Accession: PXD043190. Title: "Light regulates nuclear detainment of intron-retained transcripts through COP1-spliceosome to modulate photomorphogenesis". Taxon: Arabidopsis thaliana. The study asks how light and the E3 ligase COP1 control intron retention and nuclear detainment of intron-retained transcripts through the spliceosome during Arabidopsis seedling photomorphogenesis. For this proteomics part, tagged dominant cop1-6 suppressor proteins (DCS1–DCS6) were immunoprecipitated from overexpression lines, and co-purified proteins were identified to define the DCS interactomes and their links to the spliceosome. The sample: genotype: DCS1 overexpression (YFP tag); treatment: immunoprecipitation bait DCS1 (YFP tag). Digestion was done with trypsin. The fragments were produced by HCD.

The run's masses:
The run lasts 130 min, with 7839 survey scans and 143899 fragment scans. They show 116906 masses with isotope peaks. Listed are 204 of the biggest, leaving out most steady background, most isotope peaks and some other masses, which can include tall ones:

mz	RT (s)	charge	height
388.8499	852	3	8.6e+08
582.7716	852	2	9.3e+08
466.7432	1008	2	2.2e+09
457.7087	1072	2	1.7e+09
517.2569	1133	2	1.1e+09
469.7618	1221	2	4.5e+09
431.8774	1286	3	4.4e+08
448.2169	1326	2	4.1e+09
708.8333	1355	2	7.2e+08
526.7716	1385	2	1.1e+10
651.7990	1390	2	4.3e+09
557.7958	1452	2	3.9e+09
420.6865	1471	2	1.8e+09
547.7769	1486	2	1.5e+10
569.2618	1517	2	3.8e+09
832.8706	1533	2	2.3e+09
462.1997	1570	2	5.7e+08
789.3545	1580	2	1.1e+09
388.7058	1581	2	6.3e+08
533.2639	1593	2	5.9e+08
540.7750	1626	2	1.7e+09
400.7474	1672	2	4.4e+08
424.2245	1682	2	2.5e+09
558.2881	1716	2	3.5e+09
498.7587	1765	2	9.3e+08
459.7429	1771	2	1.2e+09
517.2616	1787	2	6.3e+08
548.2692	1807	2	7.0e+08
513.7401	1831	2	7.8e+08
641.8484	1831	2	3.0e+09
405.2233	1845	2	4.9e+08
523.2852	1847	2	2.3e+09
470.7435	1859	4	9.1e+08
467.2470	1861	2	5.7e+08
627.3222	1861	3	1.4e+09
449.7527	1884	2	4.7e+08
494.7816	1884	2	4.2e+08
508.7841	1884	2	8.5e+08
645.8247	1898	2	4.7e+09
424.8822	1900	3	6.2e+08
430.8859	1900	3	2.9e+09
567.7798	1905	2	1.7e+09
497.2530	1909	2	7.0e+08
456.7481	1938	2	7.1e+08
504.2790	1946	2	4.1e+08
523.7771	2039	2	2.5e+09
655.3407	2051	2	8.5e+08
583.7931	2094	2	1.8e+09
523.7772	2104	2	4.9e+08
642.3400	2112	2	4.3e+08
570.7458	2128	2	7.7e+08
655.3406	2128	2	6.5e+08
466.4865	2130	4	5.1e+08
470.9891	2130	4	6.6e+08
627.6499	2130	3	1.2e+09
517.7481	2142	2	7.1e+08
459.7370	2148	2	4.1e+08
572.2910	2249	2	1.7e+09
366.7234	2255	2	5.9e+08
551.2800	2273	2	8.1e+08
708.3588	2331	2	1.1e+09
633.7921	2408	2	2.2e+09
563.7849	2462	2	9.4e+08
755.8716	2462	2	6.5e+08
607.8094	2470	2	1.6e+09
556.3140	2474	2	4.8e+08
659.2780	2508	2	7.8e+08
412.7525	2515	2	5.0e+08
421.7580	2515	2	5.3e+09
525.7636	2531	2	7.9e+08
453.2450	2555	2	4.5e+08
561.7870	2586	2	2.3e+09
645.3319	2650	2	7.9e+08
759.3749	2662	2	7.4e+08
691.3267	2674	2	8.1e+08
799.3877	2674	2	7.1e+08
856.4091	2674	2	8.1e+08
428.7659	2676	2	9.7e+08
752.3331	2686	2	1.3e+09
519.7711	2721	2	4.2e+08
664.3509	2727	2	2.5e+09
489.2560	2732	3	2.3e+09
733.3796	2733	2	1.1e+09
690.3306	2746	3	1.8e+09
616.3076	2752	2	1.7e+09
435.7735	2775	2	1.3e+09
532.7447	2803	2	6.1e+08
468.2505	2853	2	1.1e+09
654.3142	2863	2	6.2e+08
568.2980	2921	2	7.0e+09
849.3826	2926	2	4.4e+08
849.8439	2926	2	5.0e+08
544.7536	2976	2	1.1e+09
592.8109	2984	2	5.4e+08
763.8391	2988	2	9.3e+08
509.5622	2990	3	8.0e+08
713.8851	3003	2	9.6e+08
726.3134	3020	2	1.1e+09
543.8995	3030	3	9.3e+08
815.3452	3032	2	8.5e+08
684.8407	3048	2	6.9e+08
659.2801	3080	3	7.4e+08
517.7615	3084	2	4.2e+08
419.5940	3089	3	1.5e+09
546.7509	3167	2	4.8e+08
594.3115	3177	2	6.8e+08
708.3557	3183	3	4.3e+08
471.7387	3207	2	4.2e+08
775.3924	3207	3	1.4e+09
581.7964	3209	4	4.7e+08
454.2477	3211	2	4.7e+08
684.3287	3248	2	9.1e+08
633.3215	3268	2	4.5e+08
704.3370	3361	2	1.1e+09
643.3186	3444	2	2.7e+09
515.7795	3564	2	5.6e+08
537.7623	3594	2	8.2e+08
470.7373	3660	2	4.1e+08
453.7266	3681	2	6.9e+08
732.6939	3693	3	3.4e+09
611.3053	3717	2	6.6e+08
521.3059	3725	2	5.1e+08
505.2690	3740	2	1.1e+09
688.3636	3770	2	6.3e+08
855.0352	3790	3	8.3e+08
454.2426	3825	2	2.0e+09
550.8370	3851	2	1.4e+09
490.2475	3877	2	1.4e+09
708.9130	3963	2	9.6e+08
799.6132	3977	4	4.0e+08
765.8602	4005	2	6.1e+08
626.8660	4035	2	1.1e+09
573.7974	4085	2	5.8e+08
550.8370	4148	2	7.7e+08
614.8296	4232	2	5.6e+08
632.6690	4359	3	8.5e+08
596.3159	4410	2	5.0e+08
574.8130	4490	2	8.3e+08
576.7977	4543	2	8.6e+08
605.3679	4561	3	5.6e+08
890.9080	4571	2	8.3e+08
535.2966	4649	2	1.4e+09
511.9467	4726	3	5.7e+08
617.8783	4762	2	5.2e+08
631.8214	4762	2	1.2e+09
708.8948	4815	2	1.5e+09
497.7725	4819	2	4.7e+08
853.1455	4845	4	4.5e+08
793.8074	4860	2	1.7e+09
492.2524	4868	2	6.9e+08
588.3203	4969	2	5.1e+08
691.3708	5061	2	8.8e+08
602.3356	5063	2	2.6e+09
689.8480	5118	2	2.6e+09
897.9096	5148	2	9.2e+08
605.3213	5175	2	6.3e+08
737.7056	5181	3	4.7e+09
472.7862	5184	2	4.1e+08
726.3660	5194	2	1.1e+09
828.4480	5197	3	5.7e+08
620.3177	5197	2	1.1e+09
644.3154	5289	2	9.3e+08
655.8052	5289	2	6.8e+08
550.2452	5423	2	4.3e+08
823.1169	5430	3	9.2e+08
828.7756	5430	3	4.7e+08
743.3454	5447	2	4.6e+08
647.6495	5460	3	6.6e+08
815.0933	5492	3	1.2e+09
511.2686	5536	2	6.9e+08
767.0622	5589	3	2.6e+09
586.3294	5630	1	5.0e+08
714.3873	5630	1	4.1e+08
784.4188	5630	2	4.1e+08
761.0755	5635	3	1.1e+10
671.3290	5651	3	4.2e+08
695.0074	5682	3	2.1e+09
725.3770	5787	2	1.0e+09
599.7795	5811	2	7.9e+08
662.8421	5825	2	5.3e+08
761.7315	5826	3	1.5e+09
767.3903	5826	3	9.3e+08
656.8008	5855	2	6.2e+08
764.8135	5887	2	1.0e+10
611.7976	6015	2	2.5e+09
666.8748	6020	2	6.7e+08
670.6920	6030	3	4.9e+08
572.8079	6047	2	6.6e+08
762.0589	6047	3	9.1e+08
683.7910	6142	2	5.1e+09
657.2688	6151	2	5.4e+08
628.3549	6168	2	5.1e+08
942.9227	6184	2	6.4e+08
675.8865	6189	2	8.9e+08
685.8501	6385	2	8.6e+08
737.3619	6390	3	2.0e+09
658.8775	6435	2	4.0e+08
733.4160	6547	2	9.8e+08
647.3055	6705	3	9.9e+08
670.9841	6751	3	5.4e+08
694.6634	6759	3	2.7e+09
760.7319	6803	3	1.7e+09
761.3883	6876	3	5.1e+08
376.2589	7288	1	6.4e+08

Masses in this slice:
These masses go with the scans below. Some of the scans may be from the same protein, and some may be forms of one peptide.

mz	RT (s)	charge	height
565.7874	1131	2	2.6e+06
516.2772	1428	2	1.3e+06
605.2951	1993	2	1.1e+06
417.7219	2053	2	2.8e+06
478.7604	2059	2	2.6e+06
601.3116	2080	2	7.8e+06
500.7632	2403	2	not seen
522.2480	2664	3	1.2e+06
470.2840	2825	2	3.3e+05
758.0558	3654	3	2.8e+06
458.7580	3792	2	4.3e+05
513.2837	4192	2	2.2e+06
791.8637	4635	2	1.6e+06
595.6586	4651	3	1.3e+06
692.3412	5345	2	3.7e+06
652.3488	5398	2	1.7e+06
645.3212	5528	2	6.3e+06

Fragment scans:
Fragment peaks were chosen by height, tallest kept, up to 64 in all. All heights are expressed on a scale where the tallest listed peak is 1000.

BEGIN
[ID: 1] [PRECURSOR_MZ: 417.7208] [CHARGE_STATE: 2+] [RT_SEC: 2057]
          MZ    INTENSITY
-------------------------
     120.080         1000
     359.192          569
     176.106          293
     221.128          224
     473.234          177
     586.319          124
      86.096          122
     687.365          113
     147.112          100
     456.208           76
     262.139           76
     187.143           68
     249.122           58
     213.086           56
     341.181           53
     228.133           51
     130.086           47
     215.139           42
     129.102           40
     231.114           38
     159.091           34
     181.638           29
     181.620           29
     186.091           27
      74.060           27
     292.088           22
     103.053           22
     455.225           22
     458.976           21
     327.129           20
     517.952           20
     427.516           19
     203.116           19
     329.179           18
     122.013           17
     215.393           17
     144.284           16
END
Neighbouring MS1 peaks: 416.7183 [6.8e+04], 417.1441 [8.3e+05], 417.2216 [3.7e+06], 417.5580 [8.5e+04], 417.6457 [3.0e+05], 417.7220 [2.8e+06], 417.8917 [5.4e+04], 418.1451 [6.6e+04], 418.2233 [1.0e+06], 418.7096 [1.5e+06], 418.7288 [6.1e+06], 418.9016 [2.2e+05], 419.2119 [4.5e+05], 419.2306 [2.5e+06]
Peptide matches: {"FTINPDK": "99%"}
Annotation: y1 at 147.112 | y2 at 262.139 | y3 at 359.192 | y4 at 473.234 | y5 at 586.319 | y6 at 687.365 | b2 at 249.122 | y1-H2O at 129.102 | y1-NH3 at 130.086 | y3-H2O at 341.181 | y4-H2O at 455.225 | y4-NH3 at 456.208 | b2-H2O at 231.114 | a2 at 221.128 | internal-TI-CO at 187.143 | internal-PD at 213.086 | internal-TI at 215.139 | internal-IN at 228.133 | internal-NPD at 327.129 | internal-TIN at 329.179 | imm(T) at 74.060 | imm(L/I) at 86.096 | imm(F) at 120.080

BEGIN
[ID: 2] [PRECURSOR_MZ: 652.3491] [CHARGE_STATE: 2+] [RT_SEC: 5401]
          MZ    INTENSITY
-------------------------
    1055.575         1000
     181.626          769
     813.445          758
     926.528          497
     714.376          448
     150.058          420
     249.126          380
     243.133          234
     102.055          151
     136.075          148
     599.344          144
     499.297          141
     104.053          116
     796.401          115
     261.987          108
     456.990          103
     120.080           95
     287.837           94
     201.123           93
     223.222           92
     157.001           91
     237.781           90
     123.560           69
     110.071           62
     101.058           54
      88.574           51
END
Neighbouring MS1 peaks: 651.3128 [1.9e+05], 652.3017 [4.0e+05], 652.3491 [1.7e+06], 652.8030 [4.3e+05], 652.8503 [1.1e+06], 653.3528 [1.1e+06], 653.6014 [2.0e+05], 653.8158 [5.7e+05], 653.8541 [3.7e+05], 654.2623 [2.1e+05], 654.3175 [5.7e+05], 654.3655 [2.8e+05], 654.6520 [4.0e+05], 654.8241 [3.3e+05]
Peptide matches: {"KLNTAADVLEVM": "99%"}
Annotation: y1 at 150.058 | y2 at 249.126 | b6 at 599.344 | b7 at 714.376 | b8 at 813.445 | b9 at 926.528 | b10 at 1055.575 | internal-LE at 243.133 | imm(E) at 102.055 | imm(M) at 104.053

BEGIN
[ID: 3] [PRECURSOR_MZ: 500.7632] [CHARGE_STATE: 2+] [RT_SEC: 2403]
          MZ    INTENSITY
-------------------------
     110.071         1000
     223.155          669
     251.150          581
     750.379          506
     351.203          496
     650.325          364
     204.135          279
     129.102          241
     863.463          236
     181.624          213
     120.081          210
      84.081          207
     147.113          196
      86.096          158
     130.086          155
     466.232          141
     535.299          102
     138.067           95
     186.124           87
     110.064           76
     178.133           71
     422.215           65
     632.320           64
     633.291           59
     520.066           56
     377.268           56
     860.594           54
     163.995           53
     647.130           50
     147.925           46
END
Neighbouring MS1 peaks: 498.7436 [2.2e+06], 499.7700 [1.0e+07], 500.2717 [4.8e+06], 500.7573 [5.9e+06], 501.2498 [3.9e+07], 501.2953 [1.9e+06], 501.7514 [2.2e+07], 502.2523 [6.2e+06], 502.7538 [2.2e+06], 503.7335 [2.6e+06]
Peptide matches: {"HLGNIDFGK": "99%"}
Annotation: y1 at 147.113 | y2 at 204.135 | y3 at 351.203 | y4 at 466.232 | y7 at 750.379 | y8 at 863.463 | b2 at 251.150 | b4 at 422.215 | b5 at 535.299 | b6 at 650.325 | y1-H2O at 129.102 | y1-NH3 at 130.086 | y2-H2O at 186.124 | b6-H2O at 632.320 | a2 at 223.155 | imm(K-NH3) at 84.081 | imm(L/I) at 86.096 | imm(H) at 110.071 | imm(F) at 120.081

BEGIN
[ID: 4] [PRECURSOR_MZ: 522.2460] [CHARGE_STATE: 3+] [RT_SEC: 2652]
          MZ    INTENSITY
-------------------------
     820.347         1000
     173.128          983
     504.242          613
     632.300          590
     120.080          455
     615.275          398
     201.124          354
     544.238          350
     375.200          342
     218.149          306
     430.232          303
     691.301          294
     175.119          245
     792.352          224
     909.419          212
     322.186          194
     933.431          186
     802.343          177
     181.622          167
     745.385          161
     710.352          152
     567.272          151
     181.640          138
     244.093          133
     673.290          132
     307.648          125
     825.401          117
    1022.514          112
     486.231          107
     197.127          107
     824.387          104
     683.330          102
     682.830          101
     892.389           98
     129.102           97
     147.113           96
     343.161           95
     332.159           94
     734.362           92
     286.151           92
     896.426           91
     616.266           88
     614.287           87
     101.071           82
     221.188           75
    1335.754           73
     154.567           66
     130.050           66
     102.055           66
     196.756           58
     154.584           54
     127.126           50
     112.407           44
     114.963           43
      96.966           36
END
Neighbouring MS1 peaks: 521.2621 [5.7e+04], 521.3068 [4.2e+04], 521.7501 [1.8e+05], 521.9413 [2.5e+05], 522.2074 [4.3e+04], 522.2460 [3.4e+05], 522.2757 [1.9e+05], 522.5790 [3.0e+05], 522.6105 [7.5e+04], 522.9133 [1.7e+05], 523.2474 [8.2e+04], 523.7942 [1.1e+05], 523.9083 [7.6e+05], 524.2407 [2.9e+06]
Peptide matches: {"EREEFELQEAER": "99%"}
Annotation: y1 at 175.119 | y3 at 375.200 | y4 at 504.242 | y5 at 632.300 | y6 at 745.385 | b2 at 286.151 | b4 at 544.238 | b5 at 691.301 | b6 at 820.347 | b7 at 933.431 | y4-H2O at 486.231 | y5-H2O at 614.287 | y5-NH3 at 615.275 | y5-H2O++ at 307.648 | b5-H2O at 673.290 | b6-H2O at 802.343 | a1 at 102.055 | a6 at 792.352 | imm(Q) at 101.071 | imm(F) at 120.080

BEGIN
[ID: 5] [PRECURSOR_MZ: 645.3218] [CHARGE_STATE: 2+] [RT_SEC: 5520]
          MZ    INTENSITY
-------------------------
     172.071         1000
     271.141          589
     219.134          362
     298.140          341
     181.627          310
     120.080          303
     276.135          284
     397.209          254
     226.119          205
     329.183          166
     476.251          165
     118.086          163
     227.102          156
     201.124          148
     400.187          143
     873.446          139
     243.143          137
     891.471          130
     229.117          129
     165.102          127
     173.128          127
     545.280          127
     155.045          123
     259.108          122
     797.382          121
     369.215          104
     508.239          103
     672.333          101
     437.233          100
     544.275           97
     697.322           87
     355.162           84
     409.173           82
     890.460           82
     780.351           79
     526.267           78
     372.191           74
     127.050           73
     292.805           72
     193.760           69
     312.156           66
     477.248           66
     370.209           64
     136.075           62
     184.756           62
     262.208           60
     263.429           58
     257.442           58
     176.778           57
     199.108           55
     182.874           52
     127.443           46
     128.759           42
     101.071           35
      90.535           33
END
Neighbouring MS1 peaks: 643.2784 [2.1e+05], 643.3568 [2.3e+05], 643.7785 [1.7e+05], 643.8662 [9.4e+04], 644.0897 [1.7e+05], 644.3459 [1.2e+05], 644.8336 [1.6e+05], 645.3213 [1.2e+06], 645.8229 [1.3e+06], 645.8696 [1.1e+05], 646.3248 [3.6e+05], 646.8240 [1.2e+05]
Peptide matches: {"GNVEPEAVFQTV": "99%"}
Annotation: y1 at 118.086 | y2 at 219.134 | y8 at 890.460 | b2 at 172.071 | b3 at 271.141 | b4 at 400.187 | b7 at 697.322 | y2-H2O at 201.124 | y3-H2O at 329.183 | y4-H2O at 476.251 | y8-NH3 at 873.446 | b2-NH3 at 155.045 | a3 at 243.143 | internal-EP-CO at 199.108 | internal-EP at 227.102 | internal-VE at 229.117 | internal-FQ at 276.135 | internal-PEA at 298.140 | internal-PEAV at 397.209 | internal-PEAVF at 544.275 | internal-PEAVFQ at 672.333 | imm(Q) at 101.071 | imm(F) at 120.080

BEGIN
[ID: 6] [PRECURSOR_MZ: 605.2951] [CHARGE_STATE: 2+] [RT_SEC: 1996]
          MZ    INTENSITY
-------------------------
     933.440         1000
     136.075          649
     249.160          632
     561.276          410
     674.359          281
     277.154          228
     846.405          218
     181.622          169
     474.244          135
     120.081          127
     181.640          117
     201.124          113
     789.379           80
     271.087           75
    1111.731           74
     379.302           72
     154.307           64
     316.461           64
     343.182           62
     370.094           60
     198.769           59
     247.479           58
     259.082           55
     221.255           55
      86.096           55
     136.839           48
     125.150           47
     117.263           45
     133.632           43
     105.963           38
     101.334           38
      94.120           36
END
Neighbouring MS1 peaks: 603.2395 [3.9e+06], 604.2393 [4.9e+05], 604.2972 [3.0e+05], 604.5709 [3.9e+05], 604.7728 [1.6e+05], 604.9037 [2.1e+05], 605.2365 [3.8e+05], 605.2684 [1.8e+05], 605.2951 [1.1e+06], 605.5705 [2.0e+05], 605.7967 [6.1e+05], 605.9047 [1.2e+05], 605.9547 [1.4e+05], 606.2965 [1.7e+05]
Peptide matches: {"YLSGDISGGNAR": "99%"}
Annotation: y5 at 474.244 | y6 at 561.276 | y7 at 674.359 | y8 at 789.379 | y9 at 846.405 | y10 at 933.440 | b2 at 277.154 | a2 at 249.160 | internal-LS at 201.124 | imm(L/I) at 86.096 | imm(Y) at 136.075

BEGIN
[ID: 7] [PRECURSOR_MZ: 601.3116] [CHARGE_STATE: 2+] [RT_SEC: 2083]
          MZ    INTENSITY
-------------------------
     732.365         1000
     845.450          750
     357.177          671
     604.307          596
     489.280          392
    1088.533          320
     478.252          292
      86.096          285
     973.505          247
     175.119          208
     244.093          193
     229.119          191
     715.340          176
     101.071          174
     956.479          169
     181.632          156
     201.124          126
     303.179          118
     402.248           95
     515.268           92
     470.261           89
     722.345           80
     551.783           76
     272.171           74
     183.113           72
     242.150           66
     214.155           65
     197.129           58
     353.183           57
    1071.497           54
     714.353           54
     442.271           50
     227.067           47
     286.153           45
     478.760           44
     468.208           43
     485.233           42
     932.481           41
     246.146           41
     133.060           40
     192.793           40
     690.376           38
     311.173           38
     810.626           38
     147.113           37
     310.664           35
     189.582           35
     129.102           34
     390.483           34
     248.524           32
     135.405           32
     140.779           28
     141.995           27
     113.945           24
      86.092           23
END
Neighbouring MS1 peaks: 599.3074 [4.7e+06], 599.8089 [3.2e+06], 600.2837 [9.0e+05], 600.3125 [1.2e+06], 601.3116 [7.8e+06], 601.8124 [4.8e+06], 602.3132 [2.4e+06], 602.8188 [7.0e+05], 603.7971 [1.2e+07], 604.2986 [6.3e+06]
Peptide matches: {"IDQLQDSVQR": "99%"}
Annotation: y1 at 175.119 | y2 at 303.179 | y3 at 402.248 | y4 at 489.280 | y5 at 604.307 | y6 at 732.365 | y7 at 845.450 | y8 at 973.505 | y9 at 1088.533 | b2 at 229.119 | b3 at 357.177 | b4 at 470.261 | y2-NH3 at 286.153 | y6-H2O at 714.353 | y6-NH3 at 715.340 | y8-NH3 at 956.479 | y8-H2O++ at 478.252 | y9-NH3 at 1071.497 | a2 at 201.124 | internal-QL-CO at 214.155 | internal-QL at 242.150 | internal-DQ at 244.093 | internal-DQLQ at 485.233 | imm(L/I) at 86.096 | imm(Q) at 101.071

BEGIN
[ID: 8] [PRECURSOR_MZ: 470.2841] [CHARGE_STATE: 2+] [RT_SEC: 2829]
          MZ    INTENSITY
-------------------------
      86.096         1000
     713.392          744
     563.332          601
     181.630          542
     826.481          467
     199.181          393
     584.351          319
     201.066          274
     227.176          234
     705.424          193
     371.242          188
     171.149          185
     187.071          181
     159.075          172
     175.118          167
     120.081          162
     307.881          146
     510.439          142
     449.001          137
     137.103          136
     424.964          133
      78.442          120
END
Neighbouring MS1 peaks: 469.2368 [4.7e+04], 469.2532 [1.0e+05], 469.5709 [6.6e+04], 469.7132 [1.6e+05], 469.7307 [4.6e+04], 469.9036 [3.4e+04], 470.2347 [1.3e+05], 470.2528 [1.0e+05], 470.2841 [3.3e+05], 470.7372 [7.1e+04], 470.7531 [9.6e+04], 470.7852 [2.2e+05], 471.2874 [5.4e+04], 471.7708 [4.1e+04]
Peptide matches: {"ILENVPVR": "90%"}
Annotation: y1 at 175.118 | y3 at 371.242 | y5 at 584.351 | y6 at 713.392 | y7 at 826.481 | b2 at 227.176 | a2 at 199.181 | imm(L/I) at 86.096

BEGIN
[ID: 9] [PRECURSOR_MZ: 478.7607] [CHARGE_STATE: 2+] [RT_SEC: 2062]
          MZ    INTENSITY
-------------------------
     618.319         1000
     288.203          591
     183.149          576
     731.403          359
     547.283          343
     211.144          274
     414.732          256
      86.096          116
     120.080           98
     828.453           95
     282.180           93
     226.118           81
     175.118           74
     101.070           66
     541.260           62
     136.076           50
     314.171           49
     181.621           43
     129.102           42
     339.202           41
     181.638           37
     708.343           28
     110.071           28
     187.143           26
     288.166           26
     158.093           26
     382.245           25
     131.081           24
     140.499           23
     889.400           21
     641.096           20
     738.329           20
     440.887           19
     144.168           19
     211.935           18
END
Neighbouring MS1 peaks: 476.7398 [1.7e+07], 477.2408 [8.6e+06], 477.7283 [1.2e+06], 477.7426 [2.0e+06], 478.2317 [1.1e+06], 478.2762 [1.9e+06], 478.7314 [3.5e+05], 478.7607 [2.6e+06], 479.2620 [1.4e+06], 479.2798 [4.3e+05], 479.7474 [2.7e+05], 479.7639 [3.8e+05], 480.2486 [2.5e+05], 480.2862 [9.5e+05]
Peptide matches: {"GAPLAGSDLR": "99%"}
Annotation: y1 at 175.118 | y2 at 288.203 | y5 at 547.283 | y6 at 618.319 | y7 at 731.403 | y8 at 828.453 | y8++ at 414.732 | b3 at 226.118 | b4 at 339.202 | y1-NH3 at 158.093 | a2 at 101.070 | internal-PL-CO at 183.149 | internal-PL at 211.144 | internal-APL at 282.180 | internal-PLAGSD at 541.260 | imm(L/I) at 86.096

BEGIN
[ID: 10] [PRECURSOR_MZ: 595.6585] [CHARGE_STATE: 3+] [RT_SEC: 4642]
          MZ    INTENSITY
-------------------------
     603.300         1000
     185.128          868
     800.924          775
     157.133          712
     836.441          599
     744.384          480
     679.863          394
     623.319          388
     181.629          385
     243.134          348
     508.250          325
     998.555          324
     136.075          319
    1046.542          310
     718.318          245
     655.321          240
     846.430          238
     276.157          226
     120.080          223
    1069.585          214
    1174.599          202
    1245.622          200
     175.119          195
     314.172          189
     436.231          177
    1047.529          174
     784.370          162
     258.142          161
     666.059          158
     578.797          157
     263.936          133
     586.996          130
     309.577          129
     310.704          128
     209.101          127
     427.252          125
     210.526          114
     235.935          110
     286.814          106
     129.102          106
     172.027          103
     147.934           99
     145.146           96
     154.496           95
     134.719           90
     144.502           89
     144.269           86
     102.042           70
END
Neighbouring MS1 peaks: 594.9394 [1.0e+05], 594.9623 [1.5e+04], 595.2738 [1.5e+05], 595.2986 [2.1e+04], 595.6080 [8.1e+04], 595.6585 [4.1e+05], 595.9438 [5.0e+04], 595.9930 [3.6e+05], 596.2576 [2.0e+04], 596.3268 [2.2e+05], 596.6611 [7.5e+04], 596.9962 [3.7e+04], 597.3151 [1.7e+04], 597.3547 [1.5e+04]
Peptide matches: {"IALELAQSLKDPTEEK": "99%"}
Annotation: y2 at 276.157 | y5 at 603.300 | y6 at 718.318 | y7 at 846.430 | y9 at 1046.542 | y10 at 1174.599 | y11 at 1245.622 | y11++ at 623.319 | y12++ at 679.863 | y13++ at 744.384 | y14++ at 800.924 | y15++ at 836.441 | b2 at 185.128 | b4 at 427.252 | y1-H2O at 129.102 | y2-H2O at 258.142 | y10-H2O++ at 578.797 | a2 at 157.133 | internal-LE at 243.134 | internal-ALE at 314.172

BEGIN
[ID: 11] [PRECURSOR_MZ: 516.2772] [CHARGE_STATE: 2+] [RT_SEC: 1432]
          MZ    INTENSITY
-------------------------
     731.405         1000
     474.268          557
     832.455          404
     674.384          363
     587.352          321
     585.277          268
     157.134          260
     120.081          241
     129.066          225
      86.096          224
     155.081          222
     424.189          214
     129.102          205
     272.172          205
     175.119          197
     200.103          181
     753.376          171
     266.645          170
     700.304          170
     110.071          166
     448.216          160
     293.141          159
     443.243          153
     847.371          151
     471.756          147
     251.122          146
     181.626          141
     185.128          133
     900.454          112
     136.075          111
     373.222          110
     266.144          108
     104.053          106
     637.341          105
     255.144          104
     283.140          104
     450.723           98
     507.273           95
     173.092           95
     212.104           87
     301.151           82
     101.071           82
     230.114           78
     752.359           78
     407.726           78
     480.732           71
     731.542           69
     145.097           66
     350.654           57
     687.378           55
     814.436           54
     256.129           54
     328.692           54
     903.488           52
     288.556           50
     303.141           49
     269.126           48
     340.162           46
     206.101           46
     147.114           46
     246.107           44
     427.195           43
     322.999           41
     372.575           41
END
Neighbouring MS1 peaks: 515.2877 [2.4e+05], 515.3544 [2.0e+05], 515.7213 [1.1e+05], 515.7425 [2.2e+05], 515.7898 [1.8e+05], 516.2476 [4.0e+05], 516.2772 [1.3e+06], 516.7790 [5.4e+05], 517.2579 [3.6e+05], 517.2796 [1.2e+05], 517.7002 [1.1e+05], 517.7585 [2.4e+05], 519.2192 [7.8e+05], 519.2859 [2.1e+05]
Peptide matches: {"AGATGSITTPR": "99%"}
Annotation: y1 at 175.119 | y2 at 272.172 | y3 at 373.222 | y4 at 474.268 | y5 at 587.352 | y6 at 674.384 | y7 at 731.405 | y8 at 832.455 | y9 at 903.488 | b2 at 129.066 | b3 at 200.103 | b4 at 301.151 | y2-NH3 at 255.144 | y6-H2O++ at 328.692 | y8-H2O at 814.436 | y8-H2O++ at 407.726 | y9-H2O++ at 443.243 | y10-H2O++ at 471.756 | b4-H2O at 283.140 | b5-H2O at 340.162 | b6-H2O at 427.195 | a2 at 101.071 | precursor-H2O++ at 507.273 | internal-AT-CO at 145.097 | internal-AT-H2O at 155.081 | internal-AT at 173.092 | internal-GAT-H2O at 212.104 | internal-GAT at 230.114 | internal-TGS at 246.107 | imm(L/I) at 86.096

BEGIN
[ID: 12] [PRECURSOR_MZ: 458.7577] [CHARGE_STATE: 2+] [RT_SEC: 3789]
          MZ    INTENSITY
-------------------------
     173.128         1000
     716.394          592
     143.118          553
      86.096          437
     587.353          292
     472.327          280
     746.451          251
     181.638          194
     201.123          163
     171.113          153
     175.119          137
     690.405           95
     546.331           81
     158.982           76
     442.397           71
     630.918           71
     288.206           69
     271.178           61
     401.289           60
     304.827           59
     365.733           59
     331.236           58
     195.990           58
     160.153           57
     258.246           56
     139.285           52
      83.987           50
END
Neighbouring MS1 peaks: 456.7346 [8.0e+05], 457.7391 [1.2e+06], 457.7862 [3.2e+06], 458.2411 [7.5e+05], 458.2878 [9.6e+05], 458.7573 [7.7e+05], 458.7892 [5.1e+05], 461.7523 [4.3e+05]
Peptide matches: {"SLEDALIR": "99%"}
Annotation: y1 at 175.119 | y2 at 288.206 | y3 at 401.289 | y4 at 472.327 | y5 at 587.353 | y6 at 716.394 | b2 at 201.123 | y2-NH3 at 271.178 | a2 at 173.128 | imm(L/I) at 86.096

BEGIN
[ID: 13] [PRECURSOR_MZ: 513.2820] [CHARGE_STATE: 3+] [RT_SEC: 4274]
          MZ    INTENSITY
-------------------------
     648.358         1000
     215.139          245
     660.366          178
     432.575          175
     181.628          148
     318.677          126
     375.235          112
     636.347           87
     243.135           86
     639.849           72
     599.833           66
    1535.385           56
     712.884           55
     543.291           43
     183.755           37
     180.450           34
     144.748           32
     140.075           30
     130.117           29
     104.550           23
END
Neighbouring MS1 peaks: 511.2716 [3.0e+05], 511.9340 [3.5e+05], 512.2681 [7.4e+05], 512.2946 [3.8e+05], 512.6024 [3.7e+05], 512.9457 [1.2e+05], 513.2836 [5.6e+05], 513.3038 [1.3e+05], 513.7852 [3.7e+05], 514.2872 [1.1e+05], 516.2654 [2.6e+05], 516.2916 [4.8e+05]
Peptide matches: no reliable match

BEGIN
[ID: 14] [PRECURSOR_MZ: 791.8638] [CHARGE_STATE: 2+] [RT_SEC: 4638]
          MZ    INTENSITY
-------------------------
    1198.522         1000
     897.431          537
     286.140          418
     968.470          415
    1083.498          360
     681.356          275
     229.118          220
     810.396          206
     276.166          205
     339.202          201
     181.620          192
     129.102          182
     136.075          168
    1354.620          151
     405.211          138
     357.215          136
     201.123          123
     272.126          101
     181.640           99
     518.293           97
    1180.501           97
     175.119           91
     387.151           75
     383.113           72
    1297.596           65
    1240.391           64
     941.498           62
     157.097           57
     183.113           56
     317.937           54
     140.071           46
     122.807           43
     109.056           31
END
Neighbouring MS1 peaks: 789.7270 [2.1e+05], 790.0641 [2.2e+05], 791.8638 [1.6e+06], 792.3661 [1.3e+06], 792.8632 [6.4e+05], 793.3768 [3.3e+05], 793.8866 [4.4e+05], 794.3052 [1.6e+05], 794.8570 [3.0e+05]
Peptide matches: {"LDGVDDASEYLETR": "99%"}
Annotation: y1 at 175.119 | y2 at 276.166 | y3 at 405.211 | y4 at 518.293 | y5 at 681.356 | y6 at 810.396 | y7 at 897.431 | y8 at 968.470 | y9 at 1083.498 | y10 at 1198.522 | y11 at 1297.596 | y12 at 1354.620 | b2 at 229.118 | b3 at 286.140 | y10-H2O at 1180.501 | a2 at 201.123 | internal-GV-CO at 129.102 | internal-GV at 157.097 | internal-DGV at 272.126 | internal-DGVD at 387.151 | imm(Y) at 136.075

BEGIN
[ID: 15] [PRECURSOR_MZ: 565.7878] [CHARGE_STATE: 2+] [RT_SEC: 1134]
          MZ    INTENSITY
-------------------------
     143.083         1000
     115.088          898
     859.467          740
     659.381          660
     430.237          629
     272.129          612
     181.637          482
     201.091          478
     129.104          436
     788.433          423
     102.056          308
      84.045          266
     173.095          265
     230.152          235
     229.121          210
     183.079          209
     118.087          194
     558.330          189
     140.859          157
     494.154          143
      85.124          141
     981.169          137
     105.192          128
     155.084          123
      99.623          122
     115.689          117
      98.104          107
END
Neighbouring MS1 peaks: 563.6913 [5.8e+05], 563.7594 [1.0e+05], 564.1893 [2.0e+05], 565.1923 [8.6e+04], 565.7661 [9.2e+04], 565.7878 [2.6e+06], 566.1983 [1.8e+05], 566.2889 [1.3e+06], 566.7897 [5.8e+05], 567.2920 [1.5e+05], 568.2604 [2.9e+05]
Peptide matches: {"AAEAETKPSQV": "99%"}
Annotation: y1 at 118.087 | y4 at 430.237 | y5 at 558.330 | y6 at 659.381 | y7 at 788.433 | y8 at 859.467 | b2 at 143.083 | b3 at 272.129 | y2-NH3 at 229.121 | a2 at 115.088 | internal-AE-CO at 173.095 | internal-AE-H2O at 183.079 | internal-AE at 201.091 | internal-TK at 230.152 | imm(E-H2O) at 84.045 | imm(E) at 102.056

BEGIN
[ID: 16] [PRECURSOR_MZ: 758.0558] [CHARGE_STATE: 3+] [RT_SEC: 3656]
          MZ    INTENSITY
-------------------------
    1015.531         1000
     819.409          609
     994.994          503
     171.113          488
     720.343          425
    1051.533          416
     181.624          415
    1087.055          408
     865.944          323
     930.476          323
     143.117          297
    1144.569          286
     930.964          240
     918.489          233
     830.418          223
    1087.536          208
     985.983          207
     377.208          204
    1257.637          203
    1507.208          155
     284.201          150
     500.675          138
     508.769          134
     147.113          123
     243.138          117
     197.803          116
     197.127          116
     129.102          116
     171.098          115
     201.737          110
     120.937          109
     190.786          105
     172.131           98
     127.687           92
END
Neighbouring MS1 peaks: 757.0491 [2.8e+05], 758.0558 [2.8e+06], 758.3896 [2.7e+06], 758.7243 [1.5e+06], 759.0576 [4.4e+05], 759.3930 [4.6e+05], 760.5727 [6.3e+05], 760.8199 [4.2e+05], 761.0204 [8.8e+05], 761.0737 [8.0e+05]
Peptide matches: {"VAIEEASSVNKEPVVVEDTEK": "99%"}
Annotation: y1 at 147.113 | y3 at 377.208 | y6 at 720.343 | y7 at 819.409 | y8 at 918.489 | y9 at 1015.531 | y10 at 1144.569 | y15++ at 830.418 | y16++ at 865.944 | y17++ at 930.476 | y18++ at 994.994 | y19++ at 1051.533 | y20++ at 1087.055 | b2 at 171.113 | b3 at 284.201 | b12 at 1257.637 | y1-H2O at 129.102 | y18-H2O++ at 985.983 | a2 at 143.117 | internal-PV at 197.127

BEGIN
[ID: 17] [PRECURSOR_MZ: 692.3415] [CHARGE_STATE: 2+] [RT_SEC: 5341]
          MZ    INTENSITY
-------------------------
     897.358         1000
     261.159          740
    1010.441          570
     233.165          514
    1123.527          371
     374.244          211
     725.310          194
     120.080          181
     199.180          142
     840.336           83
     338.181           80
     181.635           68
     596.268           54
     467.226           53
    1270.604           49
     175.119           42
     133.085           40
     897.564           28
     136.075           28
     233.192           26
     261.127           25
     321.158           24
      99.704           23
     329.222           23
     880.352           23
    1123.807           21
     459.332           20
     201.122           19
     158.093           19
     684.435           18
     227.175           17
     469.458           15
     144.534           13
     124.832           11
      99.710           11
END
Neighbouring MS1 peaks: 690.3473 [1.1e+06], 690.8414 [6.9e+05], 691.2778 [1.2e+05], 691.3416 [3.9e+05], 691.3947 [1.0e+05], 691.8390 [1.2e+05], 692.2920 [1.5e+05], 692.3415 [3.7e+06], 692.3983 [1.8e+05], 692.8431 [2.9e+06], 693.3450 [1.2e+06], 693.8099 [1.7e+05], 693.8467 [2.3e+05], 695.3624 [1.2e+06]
Peptide matches: {"LFLIGDEEEYR": "99%"}
Annotation: y1 at 175.119 | y2 at 338.181 | y3 at 467.226 | y4 at 596.268 | y5 at 725.310 | y6 at 840.336 | y7 at 897.358 | y8 at 1010.441 | y9 at 1123.527 | y10 at 1270.604 | b2 at 261.159 | b3 at 374.244 | y1-NH3 at 158.093 | y2-NH3 at 321.158 | a2 at 233.165 | internal-LI-CO at 199.180 | internal-LI at 227.175 | imm(F) at 120.080 | imm(Y) at 136.075

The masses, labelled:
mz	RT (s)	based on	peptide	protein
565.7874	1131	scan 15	AAEAETKPSQV	CCH
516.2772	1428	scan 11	AGATGSITTPR	XI-1
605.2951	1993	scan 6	YLSGDISGGNAR	Translation initiation factor eIF2B subunit delta (A0A654G655)
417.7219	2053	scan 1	FTINPDK	Thioredoxin domain-containing protein (A0A178VM82)
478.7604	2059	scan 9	GAPLAGSDLR	Thioredoxin domain-containing protein (A0A178VM82)
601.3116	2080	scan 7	IDQLQDSVQR	XI-1
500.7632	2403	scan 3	HLGNIDFGK	XI-1
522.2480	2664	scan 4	EREEFELQEAER	Thioredoxin domain-containing protein (A0A178VM82)
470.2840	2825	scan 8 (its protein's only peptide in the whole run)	ILENVPVR	hypothetical protein (A0A7G2ECG8) (rests on one peptide)
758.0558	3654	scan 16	VAIEEASSVNKEPVVVEDTEK	XI-1
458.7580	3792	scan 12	SLEDALIR	XI-1
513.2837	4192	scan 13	unknown	-
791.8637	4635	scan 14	LDGVDDASEYLETR	XI-1
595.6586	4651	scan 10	IALELAQSLKDPTEEK	FLU
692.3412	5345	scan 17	LFLIGDEEEYR	Thioredoxin domain-containing protein (A0A178VM82)
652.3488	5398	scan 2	KLNTAADVLEVM	Thioredoxin domain-containing protein (A0A178VM82)
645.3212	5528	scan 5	GNVEPEAVFQTV	CCH

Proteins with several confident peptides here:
- Scans 1, 2, 4, 9 and 17: 5 peptides of Thioredoxin domain-containing protein (AXX17_At3g51050, A0A178VM82). These scans cover residues 240-246, 254-275, 343-353 and 425-436 of its 594 residues.
- Scans 3, 7, 11, 12, 14 and 16: 6 peptides of Myosin-5 (XI-1, Q39160). These scans cover residues 287-300, 325-333, 364-371, 950-970, 1020-1029 and 1187-1197 of its 1520 residues.
- Scans 5 and 15: 2 peptides of Copper transport protein CCH (CCH, O82089). These scans cover residues 46-57 and 111-121 of its 121 residues.